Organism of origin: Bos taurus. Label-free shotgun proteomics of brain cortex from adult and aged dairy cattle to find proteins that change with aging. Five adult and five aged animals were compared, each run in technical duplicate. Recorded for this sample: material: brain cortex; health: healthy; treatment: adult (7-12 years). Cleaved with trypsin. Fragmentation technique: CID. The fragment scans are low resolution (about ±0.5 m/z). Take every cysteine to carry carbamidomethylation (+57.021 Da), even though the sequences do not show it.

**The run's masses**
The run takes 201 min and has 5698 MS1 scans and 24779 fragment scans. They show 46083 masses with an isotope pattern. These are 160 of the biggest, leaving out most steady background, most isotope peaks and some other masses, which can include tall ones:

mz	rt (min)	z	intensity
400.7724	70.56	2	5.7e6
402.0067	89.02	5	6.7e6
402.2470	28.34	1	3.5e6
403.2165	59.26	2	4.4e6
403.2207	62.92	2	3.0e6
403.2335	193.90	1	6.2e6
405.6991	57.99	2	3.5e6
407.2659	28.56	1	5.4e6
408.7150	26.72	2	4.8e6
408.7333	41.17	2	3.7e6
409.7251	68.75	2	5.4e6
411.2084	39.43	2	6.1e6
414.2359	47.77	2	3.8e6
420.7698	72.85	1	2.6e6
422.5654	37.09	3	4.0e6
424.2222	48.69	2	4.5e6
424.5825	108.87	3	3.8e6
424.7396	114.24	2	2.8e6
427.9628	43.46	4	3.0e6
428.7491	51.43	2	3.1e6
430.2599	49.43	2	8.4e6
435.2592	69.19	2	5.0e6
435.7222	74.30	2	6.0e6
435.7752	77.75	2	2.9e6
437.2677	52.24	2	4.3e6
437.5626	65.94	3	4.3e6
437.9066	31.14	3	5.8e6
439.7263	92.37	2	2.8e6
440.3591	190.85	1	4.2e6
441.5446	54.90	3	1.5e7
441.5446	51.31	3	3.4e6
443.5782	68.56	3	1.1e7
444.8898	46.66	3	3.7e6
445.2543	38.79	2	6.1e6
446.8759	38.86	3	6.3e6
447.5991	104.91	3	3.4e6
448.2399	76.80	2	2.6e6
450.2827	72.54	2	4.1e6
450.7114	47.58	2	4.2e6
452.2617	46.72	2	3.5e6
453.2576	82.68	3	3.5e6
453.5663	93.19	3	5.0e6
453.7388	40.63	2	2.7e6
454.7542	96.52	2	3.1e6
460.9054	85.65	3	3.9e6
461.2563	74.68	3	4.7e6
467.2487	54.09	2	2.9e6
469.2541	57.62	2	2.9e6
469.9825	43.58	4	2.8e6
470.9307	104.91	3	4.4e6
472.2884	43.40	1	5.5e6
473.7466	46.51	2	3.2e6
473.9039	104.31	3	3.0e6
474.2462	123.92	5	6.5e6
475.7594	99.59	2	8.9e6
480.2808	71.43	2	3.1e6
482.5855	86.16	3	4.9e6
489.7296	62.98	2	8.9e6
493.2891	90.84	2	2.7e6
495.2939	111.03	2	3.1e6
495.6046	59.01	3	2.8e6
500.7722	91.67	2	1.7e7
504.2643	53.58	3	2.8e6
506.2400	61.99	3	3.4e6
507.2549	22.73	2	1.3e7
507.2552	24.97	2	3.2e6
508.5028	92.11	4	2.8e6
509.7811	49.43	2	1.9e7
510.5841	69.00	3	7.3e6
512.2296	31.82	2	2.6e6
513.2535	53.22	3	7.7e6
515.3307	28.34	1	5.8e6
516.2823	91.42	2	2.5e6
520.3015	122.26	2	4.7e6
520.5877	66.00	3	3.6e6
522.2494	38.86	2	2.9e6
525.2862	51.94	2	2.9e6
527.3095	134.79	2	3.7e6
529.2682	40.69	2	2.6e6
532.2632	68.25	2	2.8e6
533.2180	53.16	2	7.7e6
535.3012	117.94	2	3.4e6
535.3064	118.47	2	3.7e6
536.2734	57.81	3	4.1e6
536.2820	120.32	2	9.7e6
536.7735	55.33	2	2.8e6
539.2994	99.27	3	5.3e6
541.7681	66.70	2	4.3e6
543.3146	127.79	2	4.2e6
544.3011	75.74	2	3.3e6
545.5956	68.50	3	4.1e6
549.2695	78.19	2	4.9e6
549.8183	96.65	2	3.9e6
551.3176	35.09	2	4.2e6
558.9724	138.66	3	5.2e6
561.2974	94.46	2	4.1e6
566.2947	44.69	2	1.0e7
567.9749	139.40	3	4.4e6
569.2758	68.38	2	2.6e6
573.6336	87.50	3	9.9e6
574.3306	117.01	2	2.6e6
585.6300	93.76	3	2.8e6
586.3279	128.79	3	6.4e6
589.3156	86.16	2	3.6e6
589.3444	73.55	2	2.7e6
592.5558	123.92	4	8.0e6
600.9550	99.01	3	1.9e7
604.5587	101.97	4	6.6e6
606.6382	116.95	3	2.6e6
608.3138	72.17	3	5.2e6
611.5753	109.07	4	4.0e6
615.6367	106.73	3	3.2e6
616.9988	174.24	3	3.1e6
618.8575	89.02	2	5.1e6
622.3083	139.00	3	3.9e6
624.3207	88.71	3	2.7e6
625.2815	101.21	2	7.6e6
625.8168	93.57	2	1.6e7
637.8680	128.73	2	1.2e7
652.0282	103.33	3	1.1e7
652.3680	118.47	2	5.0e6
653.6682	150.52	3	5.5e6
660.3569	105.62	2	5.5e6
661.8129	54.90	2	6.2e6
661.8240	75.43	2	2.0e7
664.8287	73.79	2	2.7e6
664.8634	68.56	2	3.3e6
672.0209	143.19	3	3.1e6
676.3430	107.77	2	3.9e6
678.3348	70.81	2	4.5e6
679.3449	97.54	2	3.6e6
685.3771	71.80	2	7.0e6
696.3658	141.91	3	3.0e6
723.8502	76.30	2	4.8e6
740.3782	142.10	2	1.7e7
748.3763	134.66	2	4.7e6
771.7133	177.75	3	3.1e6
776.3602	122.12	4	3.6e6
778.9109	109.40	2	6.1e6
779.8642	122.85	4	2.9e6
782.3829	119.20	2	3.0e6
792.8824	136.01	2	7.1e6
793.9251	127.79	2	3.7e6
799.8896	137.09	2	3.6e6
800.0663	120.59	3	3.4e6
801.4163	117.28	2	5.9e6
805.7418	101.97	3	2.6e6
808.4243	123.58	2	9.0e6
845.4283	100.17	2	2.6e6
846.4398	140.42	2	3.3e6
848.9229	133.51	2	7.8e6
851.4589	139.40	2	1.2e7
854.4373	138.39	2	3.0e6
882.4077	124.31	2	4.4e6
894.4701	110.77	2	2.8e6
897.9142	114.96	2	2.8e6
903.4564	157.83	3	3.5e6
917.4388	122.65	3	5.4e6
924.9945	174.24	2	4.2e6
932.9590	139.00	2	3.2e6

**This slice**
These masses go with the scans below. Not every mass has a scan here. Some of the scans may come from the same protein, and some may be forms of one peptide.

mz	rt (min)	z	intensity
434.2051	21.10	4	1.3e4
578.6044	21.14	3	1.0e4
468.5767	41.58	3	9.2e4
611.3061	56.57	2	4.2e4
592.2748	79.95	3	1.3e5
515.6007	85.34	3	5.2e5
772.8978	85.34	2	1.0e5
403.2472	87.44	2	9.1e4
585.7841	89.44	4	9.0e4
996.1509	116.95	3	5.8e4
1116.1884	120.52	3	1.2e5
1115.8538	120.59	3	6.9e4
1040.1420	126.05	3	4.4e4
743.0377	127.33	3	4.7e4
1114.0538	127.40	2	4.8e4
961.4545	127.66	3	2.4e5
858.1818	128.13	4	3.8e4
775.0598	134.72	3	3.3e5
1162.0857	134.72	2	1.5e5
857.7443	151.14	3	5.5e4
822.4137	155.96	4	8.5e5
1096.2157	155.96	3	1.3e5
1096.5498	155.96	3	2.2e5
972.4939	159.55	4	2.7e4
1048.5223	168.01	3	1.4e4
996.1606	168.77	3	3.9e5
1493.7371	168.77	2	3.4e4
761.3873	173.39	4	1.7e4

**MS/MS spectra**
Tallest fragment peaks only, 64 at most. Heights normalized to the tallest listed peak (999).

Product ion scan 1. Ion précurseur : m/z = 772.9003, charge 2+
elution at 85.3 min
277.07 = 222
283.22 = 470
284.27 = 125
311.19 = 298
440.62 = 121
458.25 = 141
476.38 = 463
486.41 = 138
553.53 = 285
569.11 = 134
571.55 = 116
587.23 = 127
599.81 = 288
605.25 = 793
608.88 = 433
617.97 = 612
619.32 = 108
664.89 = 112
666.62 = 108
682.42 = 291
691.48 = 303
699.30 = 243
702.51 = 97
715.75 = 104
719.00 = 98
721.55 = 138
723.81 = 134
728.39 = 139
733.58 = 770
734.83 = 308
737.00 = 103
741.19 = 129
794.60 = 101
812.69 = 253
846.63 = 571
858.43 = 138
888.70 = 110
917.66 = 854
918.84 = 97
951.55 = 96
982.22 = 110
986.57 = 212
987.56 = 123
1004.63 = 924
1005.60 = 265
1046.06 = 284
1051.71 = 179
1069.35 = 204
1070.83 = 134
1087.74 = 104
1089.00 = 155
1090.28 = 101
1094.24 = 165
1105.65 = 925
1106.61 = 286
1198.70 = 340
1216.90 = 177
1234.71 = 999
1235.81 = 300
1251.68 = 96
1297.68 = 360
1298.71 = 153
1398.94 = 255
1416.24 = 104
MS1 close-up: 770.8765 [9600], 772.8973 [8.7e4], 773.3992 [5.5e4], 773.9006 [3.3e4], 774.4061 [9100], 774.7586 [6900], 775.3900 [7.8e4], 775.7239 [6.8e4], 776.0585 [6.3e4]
Top hit: YFETSALKEEVTK 0.99
Annotation: [(476.38, "y4"), (605.25, "y5"), (733.58, "y6"), (846.63, "y7"), (917.66, "y8"), (1004.63, "y9"), (1105.65, "y10"), (553.53, "y10²⁺"), (1234.71, "y11"), (617.97, "y11²⁺"), (691.48, "y12²⁺"), (311.19, "b2"), (699.30, "b6"), (1198.70, "b10"), (1297.68, "b11"), (1087.74, "y10-H2O"), (283.22, "a2"), (918.84, "y8 iso1"), (1005.60, "y9 iso1"), (1106.61, "y10 iso1"), (1235.81, "y11 iso1"), (1298.71, "b11 iso1")]

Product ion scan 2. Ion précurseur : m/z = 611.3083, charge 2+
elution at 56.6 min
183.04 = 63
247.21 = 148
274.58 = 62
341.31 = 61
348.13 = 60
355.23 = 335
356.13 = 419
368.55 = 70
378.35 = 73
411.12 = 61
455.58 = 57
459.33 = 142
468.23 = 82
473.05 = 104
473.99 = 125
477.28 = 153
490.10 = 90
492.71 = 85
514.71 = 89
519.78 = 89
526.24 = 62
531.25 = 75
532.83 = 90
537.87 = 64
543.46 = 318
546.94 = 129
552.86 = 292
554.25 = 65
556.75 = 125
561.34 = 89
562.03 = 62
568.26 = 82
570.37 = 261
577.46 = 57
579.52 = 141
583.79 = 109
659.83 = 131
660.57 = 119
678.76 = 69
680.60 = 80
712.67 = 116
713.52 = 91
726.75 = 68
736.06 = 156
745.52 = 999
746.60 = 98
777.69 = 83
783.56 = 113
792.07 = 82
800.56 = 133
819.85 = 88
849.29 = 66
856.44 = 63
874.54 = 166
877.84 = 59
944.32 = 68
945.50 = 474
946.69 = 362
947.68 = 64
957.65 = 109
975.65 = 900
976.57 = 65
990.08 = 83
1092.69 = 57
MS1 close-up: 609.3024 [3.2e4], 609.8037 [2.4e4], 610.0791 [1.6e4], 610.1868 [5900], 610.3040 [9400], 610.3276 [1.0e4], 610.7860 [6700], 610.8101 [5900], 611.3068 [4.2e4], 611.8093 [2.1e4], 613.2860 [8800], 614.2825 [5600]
Top hit: VM(ox)TEPTALSEK 0.99
Annotation: [(745.52, "y7"), (874.54, "y8"), (975.65, "y9"), (562.03, "y10²⁺"), (247.21, "b2"), (348.13, "b3"), (477.28, "b4"), (856.44, "y8-H2O"), (459.33, "y4-NH3 or b4-H2O"), (746.60, "y7 iso1"), (976.57, "y9 iso1")]

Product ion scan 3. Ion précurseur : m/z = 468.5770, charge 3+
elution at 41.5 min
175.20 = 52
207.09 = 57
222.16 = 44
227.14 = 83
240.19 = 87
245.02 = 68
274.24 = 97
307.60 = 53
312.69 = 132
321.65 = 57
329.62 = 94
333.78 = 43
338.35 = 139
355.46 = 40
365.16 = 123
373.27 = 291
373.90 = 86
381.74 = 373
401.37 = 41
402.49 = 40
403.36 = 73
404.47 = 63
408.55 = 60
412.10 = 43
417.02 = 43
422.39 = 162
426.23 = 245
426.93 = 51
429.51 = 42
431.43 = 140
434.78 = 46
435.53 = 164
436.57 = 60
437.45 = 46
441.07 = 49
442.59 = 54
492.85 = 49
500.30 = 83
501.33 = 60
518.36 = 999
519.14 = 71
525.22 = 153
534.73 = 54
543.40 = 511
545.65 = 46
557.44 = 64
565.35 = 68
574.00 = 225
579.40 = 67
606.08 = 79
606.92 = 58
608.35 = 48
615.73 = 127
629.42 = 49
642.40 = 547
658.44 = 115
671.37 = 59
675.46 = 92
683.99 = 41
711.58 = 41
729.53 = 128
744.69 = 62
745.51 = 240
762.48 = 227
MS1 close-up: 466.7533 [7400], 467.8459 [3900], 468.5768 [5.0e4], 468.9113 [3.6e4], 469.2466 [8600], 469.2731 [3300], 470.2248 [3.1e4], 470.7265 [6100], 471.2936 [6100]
Top hit: KEPSTVSR(cit)DEVR 0.90
Annotation: [(175.20, "y1"), (274.24, "y2"), (403.36, "y3"), (518.36, "y4"), (675.46, "y5"), (762.48, "y6"), (381.74, "y6²⁺"), (431.43, "y7²⁺"), (574.00, "y10²⁺"), (426.23, "y11³⁺"), (543.40, "b5"), (642.40, "b6"), (729.53, "b7"), (365.16, "b7²⁺"), (615.73, "b11²⁺"), (500.30, "y4-H2O"), (658.44, "y5-NH3"), (422.39, "y7-H2O²⁺"), (240.19, "b2-H2O"), (338.35, "y5²⁺ or b3-NH3"), (525.22, "y9²⁺ or b5-H2O")]

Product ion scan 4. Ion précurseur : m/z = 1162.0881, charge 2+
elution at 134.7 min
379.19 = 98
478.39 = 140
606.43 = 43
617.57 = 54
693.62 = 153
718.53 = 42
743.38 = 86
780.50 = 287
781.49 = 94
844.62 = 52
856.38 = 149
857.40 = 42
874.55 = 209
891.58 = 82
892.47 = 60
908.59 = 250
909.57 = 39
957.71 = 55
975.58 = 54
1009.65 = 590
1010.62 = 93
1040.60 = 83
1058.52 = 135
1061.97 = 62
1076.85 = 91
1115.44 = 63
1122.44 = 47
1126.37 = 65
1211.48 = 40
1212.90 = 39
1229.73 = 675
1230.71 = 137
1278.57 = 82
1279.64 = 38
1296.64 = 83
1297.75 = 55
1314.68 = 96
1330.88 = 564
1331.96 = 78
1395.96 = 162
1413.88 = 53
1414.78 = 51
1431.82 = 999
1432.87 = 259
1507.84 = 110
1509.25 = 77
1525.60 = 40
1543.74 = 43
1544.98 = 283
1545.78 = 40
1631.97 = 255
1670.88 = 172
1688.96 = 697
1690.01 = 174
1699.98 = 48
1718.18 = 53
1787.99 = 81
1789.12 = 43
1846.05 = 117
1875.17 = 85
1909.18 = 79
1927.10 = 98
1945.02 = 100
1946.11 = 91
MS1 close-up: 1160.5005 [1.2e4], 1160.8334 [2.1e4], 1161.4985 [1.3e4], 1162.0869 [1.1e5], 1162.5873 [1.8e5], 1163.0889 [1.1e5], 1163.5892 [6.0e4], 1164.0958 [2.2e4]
Top hit: LSFTSVGSLTTGYTQSSQVFGR 0.99
Annotation: [(379.19, "y3"), (478.39, "y4"), (606.43, "y5"), (693.62, "y6"), (780.50, "y7"), (908.59, "y8"), (1009.65, "y9"), (1229.73, "y11"), (1330.88, "y12"), (1431.82, "y13"), (1544.98, "y14"), (1631.97, "y15"), (1688.96, "y16"), (1787.99, "y17"), (1875.17, "y18"), (1314.68, "b13"), (1846.05, "b18"), (1945.02, "b19"), (891.58, "y8-NH3"), (1413.88, "y13-H2O"), (1670.88, "y16-H2O"), (617.57, "b6-H2O"), (874.55, "b9-H2O"), (975.58, "b10-H2O"), (1699.98, "b17-H2O"), (1927.10, "b19-H2O"), (781.49, "y7 iso1"), (909.57, "y8 iso1"), (1010.62, "y9 iso1"), (1230.71, "y11 iso1"), (1331.96, "y12 iso1"), (1432.87, "y13 iso1"), (1545.78, "y14 iso1"), (1690.01, "y16 iso1"), (1789.12, "y17 iso1"), (1946.11, "b19 iso1")]

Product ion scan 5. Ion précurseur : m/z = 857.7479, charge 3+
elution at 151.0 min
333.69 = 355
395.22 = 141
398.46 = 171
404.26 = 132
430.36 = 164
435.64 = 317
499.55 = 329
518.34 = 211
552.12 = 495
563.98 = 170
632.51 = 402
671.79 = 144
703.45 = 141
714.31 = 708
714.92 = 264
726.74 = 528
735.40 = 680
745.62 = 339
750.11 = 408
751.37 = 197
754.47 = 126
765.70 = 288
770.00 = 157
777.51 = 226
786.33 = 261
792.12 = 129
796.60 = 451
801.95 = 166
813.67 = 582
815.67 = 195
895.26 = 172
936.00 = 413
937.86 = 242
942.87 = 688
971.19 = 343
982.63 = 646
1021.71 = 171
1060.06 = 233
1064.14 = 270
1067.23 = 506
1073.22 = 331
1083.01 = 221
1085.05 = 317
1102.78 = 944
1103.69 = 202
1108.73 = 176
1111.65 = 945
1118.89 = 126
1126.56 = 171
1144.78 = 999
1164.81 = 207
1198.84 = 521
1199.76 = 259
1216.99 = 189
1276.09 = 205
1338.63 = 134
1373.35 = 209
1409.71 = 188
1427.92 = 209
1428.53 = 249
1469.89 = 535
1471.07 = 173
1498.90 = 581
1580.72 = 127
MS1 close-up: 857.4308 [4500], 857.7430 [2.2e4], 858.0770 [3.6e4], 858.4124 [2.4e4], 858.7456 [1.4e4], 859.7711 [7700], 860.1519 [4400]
Top hit: DYYKN(deam)GTVMAPDLPEMLDLAGTR 0.70
Annotation: [(632.51, "y6"), (745.62, "y7"), (1102.78, "y10"), (552.12, "y10²⁺"), (1427.92, "y13"), (714.31, "y13²⁺"), (1498.90, "y14"), (750.11, "y14²⁺"), (815.67, "y15²⁺"), (1144.78, "b10"), (1469.89, "b13"), (735.40, "b13²⁺"), (726.74, "b13-H2O²⁺"), (1103.69, "y10 iso1"), (1471.07, "b13 iso1")]

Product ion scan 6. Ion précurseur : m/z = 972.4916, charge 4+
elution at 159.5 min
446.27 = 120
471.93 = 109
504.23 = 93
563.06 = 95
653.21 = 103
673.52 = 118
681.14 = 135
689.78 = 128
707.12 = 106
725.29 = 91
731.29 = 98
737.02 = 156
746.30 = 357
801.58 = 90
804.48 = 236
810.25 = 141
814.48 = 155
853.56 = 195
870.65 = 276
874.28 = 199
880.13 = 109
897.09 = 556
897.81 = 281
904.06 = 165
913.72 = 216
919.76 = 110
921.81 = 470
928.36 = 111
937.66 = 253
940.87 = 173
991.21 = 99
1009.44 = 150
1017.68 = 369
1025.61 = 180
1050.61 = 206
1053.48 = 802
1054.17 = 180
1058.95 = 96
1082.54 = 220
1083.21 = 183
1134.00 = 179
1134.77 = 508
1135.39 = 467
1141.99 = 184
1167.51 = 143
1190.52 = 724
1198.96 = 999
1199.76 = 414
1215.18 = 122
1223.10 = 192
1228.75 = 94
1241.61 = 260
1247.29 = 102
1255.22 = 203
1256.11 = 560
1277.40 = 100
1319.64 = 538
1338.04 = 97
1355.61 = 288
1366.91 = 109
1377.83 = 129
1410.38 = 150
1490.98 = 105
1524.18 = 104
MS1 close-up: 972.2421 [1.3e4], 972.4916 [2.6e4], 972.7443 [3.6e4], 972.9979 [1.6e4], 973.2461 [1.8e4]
Top hit: VHEEEIAELQAQ(deam)IQYAQISVEM(ox)DVSSKPDLSAALK 0.35; else VHEEEIAELQAQIQYAQISVEM(ox)DVSSKPDLSAALK via the M+1 peak 0.20; else VHEEEIAELQ(deam)AQIQYAQISVEM(ox)DVSSKPDLSAALK 0.15; else VHEEEIAELQAQIQYAQ(deam)ISVEM(ox)DVSSKPDLSAALK 0.10
Annotation (best match): [(814.48, "y8"), (471.93, "y9²⁺"), (853.56, "y16²⁺"), (897.09, "y17²⁺"), (1017.68, "y19²⁺"), (1053.48, "y20²⁺"), (1134.77, "y21²⁺"), (1198.96, "y22²⁺"), (1255.22, "y23²⁺"), (1319.64, "y24²⁺"), (1355.61, "y25²⁺"), (904.06, "y25³⁺"), (1050.61, "b9"), (689.78, "b12²⁺"), (746.30, "b13²⁺")]

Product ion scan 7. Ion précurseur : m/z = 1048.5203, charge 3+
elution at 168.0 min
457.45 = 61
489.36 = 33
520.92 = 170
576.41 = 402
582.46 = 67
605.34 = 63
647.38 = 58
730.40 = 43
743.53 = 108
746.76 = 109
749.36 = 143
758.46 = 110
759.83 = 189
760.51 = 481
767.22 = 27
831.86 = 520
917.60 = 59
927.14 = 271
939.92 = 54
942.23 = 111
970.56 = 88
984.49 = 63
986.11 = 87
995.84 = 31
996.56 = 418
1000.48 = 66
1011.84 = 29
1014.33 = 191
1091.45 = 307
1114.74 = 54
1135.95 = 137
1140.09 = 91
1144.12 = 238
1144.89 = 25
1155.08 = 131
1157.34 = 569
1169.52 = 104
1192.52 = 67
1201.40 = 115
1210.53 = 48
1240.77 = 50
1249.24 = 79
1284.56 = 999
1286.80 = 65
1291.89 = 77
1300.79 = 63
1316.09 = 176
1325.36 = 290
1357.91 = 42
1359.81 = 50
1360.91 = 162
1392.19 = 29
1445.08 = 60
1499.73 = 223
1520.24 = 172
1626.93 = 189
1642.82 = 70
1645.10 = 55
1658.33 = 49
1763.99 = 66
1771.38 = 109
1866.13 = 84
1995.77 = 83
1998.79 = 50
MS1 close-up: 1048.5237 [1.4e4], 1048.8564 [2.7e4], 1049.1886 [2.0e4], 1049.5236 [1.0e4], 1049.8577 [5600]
Top hit: R(cit)SYSSSSGSLMPSLESLDLSQVAAISNDLK 0.35
Annotation: [(489.36, "y4"), (576.41, "y5"), (760.51, "y7"), (831.86, "y8"), (1325.36, "y26²⁺"), (582.46, "b5"), (1157.34, "b22²⁺"), (1192.52, "b23²⁺"), (1284.56, "b25²⁺"), (743.53, "y7-NH3"), (1240.77, "y12-H2O"), (1359.81, "y27-H2O²⁺"), (996.56, "b10-NH3")]

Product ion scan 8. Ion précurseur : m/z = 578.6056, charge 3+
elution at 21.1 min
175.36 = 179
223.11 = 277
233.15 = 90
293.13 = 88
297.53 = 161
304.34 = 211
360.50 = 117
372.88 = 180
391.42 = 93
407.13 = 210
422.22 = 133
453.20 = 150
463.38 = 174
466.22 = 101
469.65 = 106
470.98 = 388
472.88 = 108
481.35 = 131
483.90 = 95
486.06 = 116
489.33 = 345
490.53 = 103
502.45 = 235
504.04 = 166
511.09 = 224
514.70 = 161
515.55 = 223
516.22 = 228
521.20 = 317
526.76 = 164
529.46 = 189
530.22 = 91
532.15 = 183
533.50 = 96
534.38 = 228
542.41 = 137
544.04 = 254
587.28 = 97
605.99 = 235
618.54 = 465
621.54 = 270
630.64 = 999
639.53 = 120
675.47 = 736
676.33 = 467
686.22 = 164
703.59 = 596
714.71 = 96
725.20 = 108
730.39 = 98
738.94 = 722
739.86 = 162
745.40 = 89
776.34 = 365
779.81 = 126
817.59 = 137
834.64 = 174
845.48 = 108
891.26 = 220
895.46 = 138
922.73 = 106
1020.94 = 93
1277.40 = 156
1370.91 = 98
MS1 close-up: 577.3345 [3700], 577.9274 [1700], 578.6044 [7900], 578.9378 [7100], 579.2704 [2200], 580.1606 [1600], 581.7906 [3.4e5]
Top hit: EQAKEEKDTGEENAR 0.99
Annotation: [(175.36, "y1"), (360.50, "y3"), (489.33, "y4"), (618.54, "y5"), (675.47, "y6"), (776.34, "y7"), (891.26, "y8"), (639.53, "y11²⁺"), (703.59, "y12²⁺"), (738.94, "y13²⁺"), (422.22, "b7²⁺"), (470.98, "b8-H2O²⁺")]

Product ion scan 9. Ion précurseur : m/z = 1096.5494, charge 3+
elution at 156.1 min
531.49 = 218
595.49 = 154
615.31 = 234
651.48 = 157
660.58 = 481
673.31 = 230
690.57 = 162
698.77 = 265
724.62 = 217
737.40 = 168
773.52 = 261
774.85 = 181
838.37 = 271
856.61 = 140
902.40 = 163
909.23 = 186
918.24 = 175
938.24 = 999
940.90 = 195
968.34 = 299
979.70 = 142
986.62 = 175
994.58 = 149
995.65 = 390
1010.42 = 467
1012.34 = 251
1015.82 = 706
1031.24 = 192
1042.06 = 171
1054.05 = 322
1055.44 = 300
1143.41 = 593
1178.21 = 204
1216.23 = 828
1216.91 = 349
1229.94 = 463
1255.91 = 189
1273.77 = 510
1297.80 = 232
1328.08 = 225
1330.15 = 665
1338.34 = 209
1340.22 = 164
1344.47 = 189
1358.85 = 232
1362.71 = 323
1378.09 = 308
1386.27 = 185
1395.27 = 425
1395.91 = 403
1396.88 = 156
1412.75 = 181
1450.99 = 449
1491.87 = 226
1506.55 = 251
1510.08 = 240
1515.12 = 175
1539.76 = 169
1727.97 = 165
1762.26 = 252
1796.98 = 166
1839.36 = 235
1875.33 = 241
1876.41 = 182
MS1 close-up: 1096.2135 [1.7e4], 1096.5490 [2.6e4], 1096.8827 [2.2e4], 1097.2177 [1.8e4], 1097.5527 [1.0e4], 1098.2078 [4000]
Top hit: QLQELEDKQNADISAMQDTINKLENELR via the M+1 peak 0.80; else QLQELEDKQNADISAMQ(deam)DTINKLENELR 0.05
A deamidated peptide is hard to tell from a heavier isotope of the unmodified one.
Annotation (best match): [(531.49, "y4"), (660.58, "y5"), (773.52, "y6"), (1015.82, "y8"), (1229.94, "y10"), (673.31, "y11²⁺"), (838.37, "y14²⁺"), (1762.26, "y15"), (1875.33, "y16"), (938.24, "y16²⁺"), (995.65, "y17²⁺"), (1031.24, "y18²⁺"), (1216.23, "y21²⁺"), (1273.77, "y22²⁺"), (1338.34, "y23²⁺"), (856.61, "b7"), (1297.80, "b11"), (1412.75, "b12"), (595.49, "b5-NH3"), (724.62, "b6-NH3"), (1395.91, "b12-NH3"), (1796.98, "b16-H2O"), (1396.88, "b12-NH3 iso1"), (1876.41, "y16 iso1")]

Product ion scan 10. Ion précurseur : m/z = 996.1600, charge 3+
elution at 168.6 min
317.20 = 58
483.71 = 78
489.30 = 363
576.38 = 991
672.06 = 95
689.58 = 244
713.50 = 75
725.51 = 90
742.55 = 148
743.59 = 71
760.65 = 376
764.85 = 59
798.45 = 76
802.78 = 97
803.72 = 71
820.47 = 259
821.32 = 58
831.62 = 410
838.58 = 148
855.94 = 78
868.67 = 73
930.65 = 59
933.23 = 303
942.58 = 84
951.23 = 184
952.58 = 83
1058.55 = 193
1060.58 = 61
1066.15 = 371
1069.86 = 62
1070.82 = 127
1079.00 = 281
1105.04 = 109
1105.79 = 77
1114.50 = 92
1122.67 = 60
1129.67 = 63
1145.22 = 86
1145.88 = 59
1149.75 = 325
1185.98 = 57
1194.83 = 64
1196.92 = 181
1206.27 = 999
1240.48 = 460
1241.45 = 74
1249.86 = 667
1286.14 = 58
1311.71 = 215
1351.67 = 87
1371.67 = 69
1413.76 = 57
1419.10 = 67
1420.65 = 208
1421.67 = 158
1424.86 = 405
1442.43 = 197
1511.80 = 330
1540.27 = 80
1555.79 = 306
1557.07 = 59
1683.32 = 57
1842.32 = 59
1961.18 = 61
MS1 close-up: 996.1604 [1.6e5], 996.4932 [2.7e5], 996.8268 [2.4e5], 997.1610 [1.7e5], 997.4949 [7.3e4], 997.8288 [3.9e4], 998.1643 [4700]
Top hit: SYSSSSGSLMPSLESLDLSQVAAISNDLK 0.90
Annotation: [(489.30, "y4"), (576.38, "y5"), (689.58, "y6"), (760.65, "y7"), (831.62, "y8"), (930.65, "y9"), (1058.55, "y10"), (1145.88, "y11"), (1066.15, "y20²⁺"), (1122.67, "y21²⁺"), (1194.83, "y23²⁺"), (1413.76, "b14"), (1079.00, "b21²⁺"), (1149.75, "b23²⁺"), (1206.27, "b24²⁺"), (1249.86, "b25²⁺"), (1420.65, "b28²⁺"), (725.51, "b8-H2O"), (838.58, "b9-H2O"), (798.45, "b16-H2O²⁺"), (855.94, "b17-H2O²⁺"), (1069.86, "b21-H2O²⁺"), (1105.04, "b22-H2O²⁺"), (1114.50, "b22²⁺ or y21-NH3²⁺")]

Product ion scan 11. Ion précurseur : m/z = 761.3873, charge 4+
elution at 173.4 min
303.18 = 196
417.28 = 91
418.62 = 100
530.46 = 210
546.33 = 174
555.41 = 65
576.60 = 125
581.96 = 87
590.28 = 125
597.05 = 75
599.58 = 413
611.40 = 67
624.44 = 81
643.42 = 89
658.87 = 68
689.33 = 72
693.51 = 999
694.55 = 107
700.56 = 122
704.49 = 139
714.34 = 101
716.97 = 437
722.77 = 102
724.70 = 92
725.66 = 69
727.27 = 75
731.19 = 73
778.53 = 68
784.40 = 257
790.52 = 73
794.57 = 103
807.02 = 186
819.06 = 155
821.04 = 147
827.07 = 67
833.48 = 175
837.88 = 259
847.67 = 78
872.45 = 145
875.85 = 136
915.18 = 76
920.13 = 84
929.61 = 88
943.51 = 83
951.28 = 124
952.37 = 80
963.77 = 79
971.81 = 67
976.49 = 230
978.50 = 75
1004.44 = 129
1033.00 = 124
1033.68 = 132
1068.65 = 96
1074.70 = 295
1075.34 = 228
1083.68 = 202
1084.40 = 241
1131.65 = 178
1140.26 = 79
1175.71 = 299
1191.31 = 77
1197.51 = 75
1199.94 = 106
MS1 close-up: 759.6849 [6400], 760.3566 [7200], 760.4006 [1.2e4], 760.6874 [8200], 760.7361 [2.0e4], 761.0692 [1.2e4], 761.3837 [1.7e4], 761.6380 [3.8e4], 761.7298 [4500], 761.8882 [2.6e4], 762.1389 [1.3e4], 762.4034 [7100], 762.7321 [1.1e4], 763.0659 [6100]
Top hit: PADEISVDRDVPWGVDSLITLAFQDQR 0.90
Annotation: [(303.18, "y2"), (546.33, "y4"), (693.51, "y5"), (978.50, "y8"), (1197.51, "b11"), (599.58, "b11²⁺"), (819.06, "b15²⁺"), (920.13, "b17²⁺"), (976.49, "b18²⁺"), (1033.00, "b19²⁺"), (1083.68, "b20²⁺"), (1140.26, "b21²⁺"), (1175.71, "b22²⁺"), (1074.70, "b20-H2O²⁺ or y9-NH3"), (694.55, "y5 iso1")]

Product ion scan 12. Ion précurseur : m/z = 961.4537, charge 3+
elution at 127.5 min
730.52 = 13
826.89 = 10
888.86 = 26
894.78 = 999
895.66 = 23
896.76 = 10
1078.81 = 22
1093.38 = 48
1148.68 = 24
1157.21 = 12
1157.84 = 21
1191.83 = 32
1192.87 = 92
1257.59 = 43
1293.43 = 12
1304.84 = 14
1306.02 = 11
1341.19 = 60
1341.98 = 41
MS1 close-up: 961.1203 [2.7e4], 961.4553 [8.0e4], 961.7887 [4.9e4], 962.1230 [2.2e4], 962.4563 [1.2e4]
Top hit: AEPAEAQSEEEEIEAQGEYDKLLFR via the M+1 peak 0.55
Annotation: [(1093.38, "y18²⁺"), (1192.87, "y20²⁺"), (1341.19, "y23²⁺"), (894.78, "y23³⁺")]

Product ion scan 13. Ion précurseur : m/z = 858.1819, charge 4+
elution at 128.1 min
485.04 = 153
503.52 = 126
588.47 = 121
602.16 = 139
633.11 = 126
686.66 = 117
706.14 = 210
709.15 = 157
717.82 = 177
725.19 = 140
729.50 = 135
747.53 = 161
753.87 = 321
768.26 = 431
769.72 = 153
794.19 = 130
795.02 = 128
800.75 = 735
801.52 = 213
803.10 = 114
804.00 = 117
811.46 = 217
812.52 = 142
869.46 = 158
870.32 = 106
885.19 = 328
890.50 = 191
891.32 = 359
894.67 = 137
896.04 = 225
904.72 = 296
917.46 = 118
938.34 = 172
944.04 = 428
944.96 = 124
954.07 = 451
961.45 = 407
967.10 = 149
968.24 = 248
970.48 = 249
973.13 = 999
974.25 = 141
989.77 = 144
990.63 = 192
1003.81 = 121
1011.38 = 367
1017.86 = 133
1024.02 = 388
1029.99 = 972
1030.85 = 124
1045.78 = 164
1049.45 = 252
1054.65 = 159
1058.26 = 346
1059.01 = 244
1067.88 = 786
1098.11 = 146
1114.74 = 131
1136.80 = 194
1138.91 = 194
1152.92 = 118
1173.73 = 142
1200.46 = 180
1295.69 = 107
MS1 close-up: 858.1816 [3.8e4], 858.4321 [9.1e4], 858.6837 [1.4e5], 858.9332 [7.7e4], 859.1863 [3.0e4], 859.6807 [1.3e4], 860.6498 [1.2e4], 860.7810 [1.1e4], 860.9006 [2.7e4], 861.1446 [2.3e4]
Top hit: QTIGNSCGTIGLIHAVAN(deam)NQDKLEFEDGSVLK 0.45; else QTIGNSCGTIGLIHAVANNQ(deam)DKLEFEDGSVLK 0.25; else QTIGNSCGTIGLIHAVANN(deam)QDKLEFEDGSVLK 0.15
The peaks do not settle the modification site.
Annotation (best match): [(503.52, "y5"), (747.53, "y7"), (954.07, "y17²⁺"), (1058.26, "y19²⁺"), (1114.74, "y20²⁺"), (944.04, "y26³⁺"), (973.13, "y27³⁺"), (1029.99, "y29³⁺"), (1067.88, "y30³⁺")]

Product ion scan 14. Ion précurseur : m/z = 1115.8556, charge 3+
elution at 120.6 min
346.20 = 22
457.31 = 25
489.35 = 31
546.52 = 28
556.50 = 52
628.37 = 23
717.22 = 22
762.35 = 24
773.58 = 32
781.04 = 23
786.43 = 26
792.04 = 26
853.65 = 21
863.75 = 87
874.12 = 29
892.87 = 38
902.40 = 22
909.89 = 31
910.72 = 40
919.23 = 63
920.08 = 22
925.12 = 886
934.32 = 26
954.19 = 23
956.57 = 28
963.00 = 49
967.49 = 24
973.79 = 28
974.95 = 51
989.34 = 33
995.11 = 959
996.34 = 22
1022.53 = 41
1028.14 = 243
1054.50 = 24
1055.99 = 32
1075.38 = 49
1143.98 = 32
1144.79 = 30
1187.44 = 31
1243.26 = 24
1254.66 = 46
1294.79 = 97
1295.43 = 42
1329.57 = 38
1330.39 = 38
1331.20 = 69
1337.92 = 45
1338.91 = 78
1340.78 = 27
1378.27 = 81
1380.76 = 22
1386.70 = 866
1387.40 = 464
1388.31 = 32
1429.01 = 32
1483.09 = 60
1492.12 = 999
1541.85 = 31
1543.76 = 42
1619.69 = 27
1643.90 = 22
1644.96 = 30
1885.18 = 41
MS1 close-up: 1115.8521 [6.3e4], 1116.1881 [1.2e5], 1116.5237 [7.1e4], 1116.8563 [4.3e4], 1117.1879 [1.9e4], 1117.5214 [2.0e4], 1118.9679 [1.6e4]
Top hit: YTVPLPSPVQDSENLSGESGSFYEGTDDKAR 0.90
Annotation: [(489.35, "y4"), (762.35, "y7"), (1054.50, "y9"), (853.65, "y16²⁺"), (909.89, "y17²⁺"), (1294.79, "y24²⁺"), (863.75, "y24³⁺"), (1386.70, "y26²⁺"), (925.12, "y26³⁺"), (1492.12, "y28²⁺"), (995.11, "y28³⁺"), (1028.14, "y29³⁺"), (1543.76, "y14-H2O"), (346.20, "b3-H2O")]

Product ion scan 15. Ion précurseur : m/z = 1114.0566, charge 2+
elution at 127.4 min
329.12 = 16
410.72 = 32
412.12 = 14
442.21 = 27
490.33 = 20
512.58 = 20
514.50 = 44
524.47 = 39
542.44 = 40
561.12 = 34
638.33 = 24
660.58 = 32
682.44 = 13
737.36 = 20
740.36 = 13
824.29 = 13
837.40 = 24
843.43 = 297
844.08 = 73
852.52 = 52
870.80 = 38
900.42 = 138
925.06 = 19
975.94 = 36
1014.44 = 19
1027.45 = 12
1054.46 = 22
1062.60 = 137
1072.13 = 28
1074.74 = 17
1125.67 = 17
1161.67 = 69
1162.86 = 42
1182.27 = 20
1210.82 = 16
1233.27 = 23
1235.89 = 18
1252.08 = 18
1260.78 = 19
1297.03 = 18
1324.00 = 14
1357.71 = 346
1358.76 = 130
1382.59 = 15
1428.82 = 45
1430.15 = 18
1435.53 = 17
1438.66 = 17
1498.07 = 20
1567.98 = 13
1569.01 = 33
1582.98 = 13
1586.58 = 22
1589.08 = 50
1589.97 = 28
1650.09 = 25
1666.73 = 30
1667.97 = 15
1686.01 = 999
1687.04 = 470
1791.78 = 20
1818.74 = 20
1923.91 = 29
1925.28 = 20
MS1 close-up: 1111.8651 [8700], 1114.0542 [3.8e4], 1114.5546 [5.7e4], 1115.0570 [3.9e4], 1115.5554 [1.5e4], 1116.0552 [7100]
Top hit: LSVEIPCAPVVSEADVAADER 0.99
Annotation: [(490.33, "y4"), (660.58, "y6"), (1062.60, "y10"), (1161.67, "y11"), (1357.71, "y13"), (1428.82, "y14"), (1589.08, "y15"), (1686.01, "y16"), (843.43, "y16²⁺"), (900.42, "y17²⁺"), (542.44, "b5"), (870.80, "b8"), (1567.98, "b15"), (1666.73, "b16"), (1923.91, "b19"), (524.47, "b5-H2O"), (852.52, "b8-H2O"), (514.50, "a5"), (1162.86, "y11 iso1"), (1358.76, "y13 iso1"), (1589.97, "y15 iso1"), (1687.04, "y16 iso1")]

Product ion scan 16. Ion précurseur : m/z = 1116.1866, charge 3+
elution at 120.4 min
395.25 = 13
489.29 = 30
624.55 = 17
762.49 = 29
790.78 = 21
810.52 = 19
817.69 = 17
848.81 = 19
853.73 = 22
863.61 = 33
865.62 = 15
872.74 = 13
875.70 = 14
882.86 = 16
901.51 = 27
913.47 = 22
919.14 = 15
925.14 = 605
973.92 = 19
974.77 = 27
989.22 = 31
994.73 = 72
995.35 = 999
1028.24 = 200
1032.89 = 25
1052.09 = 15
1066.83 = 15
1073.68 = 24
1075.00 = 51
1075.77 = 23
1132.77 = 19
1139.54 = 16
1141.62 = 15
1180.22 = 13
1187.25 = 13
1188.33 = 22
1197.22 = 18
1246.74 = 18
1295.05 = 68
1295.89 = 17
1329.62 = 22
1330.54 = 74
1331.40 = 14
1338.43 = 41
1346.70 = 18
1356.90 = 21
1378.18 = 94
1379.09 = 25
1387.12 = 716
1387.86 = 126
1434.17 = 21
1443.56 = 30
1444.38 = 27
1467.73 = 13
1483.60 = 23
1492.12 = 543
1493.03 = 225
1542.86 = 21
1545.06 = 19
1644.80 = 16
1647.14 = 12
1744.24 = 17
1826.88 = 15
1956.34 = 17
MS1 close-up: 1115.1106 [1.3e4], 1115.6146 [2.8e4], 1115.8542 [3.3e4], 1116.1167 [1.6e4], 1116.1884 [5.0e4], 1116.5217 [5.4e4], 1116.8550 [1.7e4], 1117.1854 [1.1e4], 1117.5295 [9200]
Top hit: YTVPLPSPVQ(deam)DSENLSGESGSFYEGTDDKAR 0.35; else YTVPLPSPVQDSEN(deam)LSGESGSFYEGTDDKAR 0.05
The peaks do not settle the modification site.
Annotation (best match): [(489.29, "y4"), (762.49, "y7"), (853.73, "y16²⁺"), (1075.00, "y20²⁺"), (1295.05, "y24²⁺"), (1338.43, "y25²⁺"), (1387.12, "y26²⁺"), (925.14, "y26³⁺"), (1443.56, "y27²⁺"), (1492.12, "y28²⁺"), (995.35, "y28³⁺"), (1028.24, "y29³⁺"), (1073.68, "b21²⁺"), (1329.62, "y25-H2O²⁺"), (1378.18, "y26-H2O²⁺")]

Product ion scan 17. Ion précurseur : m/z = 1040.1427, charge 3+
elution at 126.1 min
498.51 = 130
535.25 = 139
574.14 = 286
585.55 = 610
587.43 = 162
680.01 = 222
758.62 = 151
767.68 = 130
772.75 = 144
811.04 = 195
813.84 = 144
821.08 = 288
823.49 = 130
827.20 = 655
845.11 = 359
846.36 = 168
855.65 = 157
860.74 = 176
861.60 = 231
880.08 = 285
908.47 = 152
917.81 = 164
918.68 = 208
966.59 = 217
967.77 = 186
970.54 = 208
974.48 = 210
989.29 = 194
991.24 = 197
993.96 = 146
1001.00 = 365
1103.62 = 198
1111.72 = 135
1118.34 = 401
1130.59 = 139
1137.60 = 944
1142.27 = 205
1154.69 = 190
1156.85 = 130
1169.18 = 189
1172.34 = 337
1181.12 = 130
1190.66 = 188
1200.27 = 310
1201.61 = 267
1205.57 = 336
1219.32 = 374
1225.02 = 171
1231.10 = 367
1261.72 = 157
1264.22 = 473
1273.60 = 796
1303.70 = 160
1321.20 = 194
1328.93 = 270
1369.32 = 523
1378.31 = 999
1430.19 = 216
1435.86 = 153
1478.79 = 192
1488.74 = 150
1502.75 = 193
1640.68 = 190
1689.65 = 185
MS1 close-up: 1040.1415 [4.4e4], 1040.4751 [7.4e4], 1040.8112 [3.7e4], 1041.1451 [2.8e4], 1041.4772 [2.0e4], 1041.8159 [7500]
Relative to scan 14, this peptide measures about 227.14 Da lighter. Moved by the same mass, divided by the ion's charge: scan 14's y7 to 535.25 (y5 here), y9 to 827.20 (y7 here), y24²⁺ to 1181.12 (y22²⁺ here), y28²⁺ to 1378.31 (y26²⁺ here).
Top hit: YTVPLPSPVQDSENLSGESGSFYEGTDDK 0.90
Annotation: [(535.25, "y5"), (827.20, "y7"), (974.48, "y8"), (1118.34, "y10"), (1205.57, "y11"), (917.81, "y17²⁺"), (1181.12, "y22²⁺"), (1378.31, "y26²⁺"), (574.14, "b5"), (1640.68, "b15"), (821.08, "b15²⁺"), (1001.00, "b19²⁺"), (1137.60, "b22-H2O²⁺")]

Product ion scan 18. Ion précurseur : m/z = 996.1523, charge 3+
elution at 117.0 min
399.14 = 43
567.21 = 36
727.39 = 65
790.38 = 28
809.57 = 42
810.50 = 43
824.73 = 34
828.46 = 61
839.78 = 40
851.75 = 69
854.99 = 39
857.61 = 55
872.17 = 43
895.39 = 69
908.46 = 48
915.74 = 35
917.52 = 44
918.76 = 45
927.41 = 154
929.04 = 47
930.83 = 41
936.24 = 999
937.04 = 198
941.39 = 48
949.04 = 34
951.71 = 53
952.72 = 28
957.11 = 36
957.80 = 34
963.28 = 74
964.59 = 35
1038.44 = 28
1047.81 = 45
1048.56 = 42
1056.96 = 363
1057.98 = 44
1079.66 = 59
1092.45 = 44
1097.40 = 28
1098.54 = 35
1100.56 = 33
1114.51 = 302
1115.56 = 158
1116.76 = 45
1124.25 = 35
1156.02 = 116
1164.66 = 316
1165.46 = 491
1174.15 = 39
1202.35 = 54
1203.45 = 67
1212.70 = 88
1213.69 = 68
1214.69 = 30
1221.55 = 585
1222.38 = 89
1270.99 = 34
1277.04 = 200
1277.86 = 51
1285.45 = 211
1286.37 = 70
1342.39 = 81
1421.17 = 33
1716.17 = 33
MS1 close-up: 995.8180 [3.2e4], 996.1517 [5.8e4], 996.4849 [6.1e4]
Top hit: SDTLQITDLGAPGVREEFVETCPGEHK via the M+1 peak 0.98
Annotation: [(727.39, "y6"), (828.46, "y7"), (809.57, "y13²⁺"), (936.24, "y16²⁺"), (1056.96, "y19²⁺"), (1114.51, "y20²⁺"), (1164.66, "y21²⁺"), (1221.55, "y22²⁺"), (1285.45, "y23²⁺"), (1212.70, "b12"), (1079.66, "b20²⁺"), (810.50, "y7-H2O"), (1038.44, "y9-H2O"), (1098.54, "b11-NH3"), (927.41, "y16-NH3²⁺ or y16-H2O²⁺"), (1156.02, "y21-NH3²⁺ or y21-H2O²⁺"), (1213.69, "b12 iso1")]

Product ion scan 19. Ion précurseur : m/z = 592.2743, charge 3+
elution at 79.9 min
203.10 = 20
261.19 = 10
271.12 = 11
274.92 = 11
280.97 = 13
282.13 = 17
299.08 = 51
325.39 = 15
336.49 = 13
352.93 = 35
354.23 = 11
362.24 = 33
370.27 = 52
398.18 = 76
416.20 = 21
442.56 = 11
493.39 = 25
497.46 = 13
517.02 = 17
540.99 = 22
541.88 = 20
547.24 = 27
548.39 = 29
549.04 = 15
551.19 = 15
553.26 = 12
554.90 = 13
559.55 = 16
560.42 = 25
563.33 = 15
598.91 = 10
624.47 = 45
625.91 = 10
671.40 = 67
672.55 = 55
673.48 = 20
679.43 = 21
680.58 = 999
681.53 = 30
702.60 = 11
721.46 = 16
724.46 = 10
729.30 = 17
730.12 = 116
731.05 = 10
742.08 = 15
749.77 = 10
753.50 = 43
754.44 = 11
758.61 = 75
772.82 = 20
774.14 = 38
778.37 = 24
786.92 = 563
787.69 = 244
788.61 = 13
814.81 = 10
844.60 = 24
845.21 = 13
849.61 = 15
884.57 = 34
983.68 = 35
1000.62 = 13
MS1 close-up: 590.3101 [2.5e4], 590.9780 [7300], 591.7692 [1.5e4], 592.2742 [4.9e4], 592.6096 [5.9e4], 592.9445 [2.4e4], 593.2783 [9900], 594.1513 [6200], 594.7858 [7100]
Top hit: SDGGVYTCFVENNKGK 0.99
Annotation: [(560.42, "y5"), (548.39, "y9²⁺"), (680.58, "y11²⁺"), (730.12, "y12²⁺"), (758.61, "y13²⁺"), (786.92, "y14²⁺"), (844.60, "y15²⁺"), (203.10, "b2"), (416.20, "b5"), (299.08, "b4-H2O"), (398.18, "b5-H2O")]

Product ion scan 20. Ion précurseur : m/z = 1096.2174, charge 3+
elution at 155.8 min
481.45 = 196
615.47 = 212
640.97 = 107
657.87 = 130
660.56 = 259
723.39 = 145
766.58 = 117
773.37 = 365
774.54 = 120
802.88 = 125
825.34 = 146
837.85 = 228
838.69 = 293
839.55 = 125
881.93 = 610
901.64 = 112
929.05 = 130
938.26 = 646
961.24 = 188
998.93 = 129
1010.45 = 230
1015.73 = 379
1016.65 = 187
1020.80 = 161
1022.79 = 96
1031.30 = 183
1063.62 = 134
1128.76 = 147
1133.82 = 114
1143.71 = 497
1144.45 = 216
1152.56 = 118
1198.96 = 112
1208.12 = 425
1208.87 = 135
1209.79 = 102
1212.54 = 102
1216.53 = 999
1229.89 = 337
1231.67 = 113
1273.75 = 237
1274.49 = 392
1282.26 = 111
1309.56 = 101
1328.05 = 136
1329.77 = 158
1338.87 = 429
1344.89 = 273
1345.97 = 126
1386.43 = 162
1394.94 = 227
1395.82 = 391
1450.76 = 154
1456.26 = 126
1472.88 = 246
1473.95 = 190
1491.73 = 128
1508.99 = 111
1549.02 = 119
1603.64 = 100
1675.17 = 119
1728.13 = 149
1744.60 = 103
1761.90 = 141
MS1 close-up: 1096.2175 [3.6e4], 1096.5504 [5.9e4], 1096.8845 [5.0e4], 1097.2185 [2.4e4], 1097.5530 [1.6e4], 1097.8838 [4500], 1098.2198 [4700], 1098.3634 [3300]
Top hit: QLQELEDKQNADISAMQDTINKLENELR 0.99
Annotation: [(660.56, "y5"), (773.37, "y6"), (901.64, "y7"), (1015.73, "y8"), (1128.76, "y9"), (1229.89, "y10"), (615.47, "y10²⁺"), (1344.89, "y11"), (1472.88, "y12"), (1761.90, "y15"), (881.93, "y15²⁺"), (938.26, "y16²⁺"), (1031.30, "y18²⁺"), (1152.56, "y20²⁺"), (1216.53, "y21²⁺"), (1273.75, "y22²⁺"), (1394.94, "y24²⁺"), (481.45, "b4-H2O"), (1395.82, "b12-NH3"), (1020.80, "b18-H2O²⁺"), (774.54, "y6 iso1"), (1016.65, "y8 iso1"), (1345.97, "y11 iso1"), (1473.95, "y12 iso1")]

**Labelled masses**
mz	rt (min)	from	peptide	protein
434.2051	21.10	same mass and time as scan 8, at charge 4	EQAKEEKDTGEENAR	MAP2
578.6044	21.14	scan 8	EQAKEEKDTGEENAR	MAP2
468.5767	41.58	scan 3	KEPSTVSR(cit)DEVR	MAP2
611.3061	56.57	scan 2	VM(ox)TEPTALSEK	MAP2
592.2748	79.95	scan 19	SDGGVYTCFVENNKGK	CNTN1
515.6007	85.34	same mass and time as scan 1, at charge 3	YFETSALKEEVTK	MAP2
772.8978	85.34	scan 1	YFETSALKEEVTK	MAP2
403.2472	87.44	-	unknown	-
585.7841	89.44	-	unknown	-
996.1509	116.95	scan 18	SDTLQITDLGAPGVREEFVETCPGEHK via the M+1 peak	MAP2
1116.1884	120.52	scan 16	YTVPLPSPVQ(deam)DSENLSGESGSFYEGTDDKAR (only a guess)	MAP2, if the peptide is right
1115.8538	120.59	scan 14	YTVPLPSPVQDSENLSGESGSFYEGTDDKAR	MAP2
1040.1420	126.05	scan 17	YTVPLPSPVQDSENLSGESGSFYEGTDDK	MAP2
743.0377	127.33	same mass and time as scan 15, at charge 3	LSVEIPCAPVVSEADVAADER	MAP2
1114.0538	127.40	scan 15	LSVEIPCAPVVSEADVAADER	MAP2
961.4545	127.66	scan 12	AEPAEAQSEEEEIEAQGEYDKLLFR via the M+1 peak (uncertain)	MAP2, if the peptide is right
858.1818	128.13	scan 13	QTIGNSCGTIGLIHAVAN(deam)NQDKLEFEDGSVLK (only a guess)	UCHL1, if the peptide is right
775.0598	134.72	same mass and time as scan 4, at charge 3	LSFTSVGSLTTGYTQSSQVFGR	NEFL
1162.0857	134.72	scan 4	LSFTSVGSLTTGYTQSSQVFGR	NEFL
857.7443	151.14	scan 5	DYYKN(deam)GTVMAPDLPEMLDLAGTR (uncertain)	MAP2, if the peptide is right
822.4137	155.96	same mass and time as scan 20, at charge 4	QLQELEDKQNADISAMQDTINKLENELR	NEFL
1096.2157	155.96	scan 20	QLQELEDKQNADISAMQDTINKLENELR	NEFL
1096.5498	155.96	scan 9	QLQELEDKQNADISAMQDTINKLENELR via the M+1 peak (uncertain)	NEFL
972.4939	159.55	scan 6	VHEEEIAELQAQ(deam)IQYAQISVEM(ox)DVSSKPDLSAALK (modification uncertain)	NEFL
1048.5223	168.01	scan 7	R(cit)SYSSSSGSLMPSLESLDLSQVAAISNDLK (only a guess)	NEFL, if the peptide is right
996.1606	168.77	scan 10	SYSSSSGSLMPSLESLDLSQVAAISNDLK	NEFL
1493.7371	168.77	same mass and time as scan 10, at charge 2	SYSSSSGSLMPSLESLDLSQVAAISNDLK	NEFL
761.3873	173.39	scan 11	PADEISVDRDVPWGVDSLITLAFQDQR	FSCN1

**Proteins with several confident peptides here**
- Scans 1, 2, 3, 8, 14, 15, 17 and 18: 8 peptides of Microtubule-associated protein (MAP2, F1MEW3). These scans cover residues 687-697, 740-752, 935-949, 1043-1073, 1344-1364, 1427-1453 and 1623-1634 of its 2001 residues. Scans 5, 12 and 16 may belong here too.
- Scans 4, 6, 9, 10 and 20: 4 peptides of Neurofilament light polypeptide (NEFL, P02548). These scans cover residues 56-84, 226-260, 333-360 and 401-422 of its 555 residues. Scan 7 may belong here too.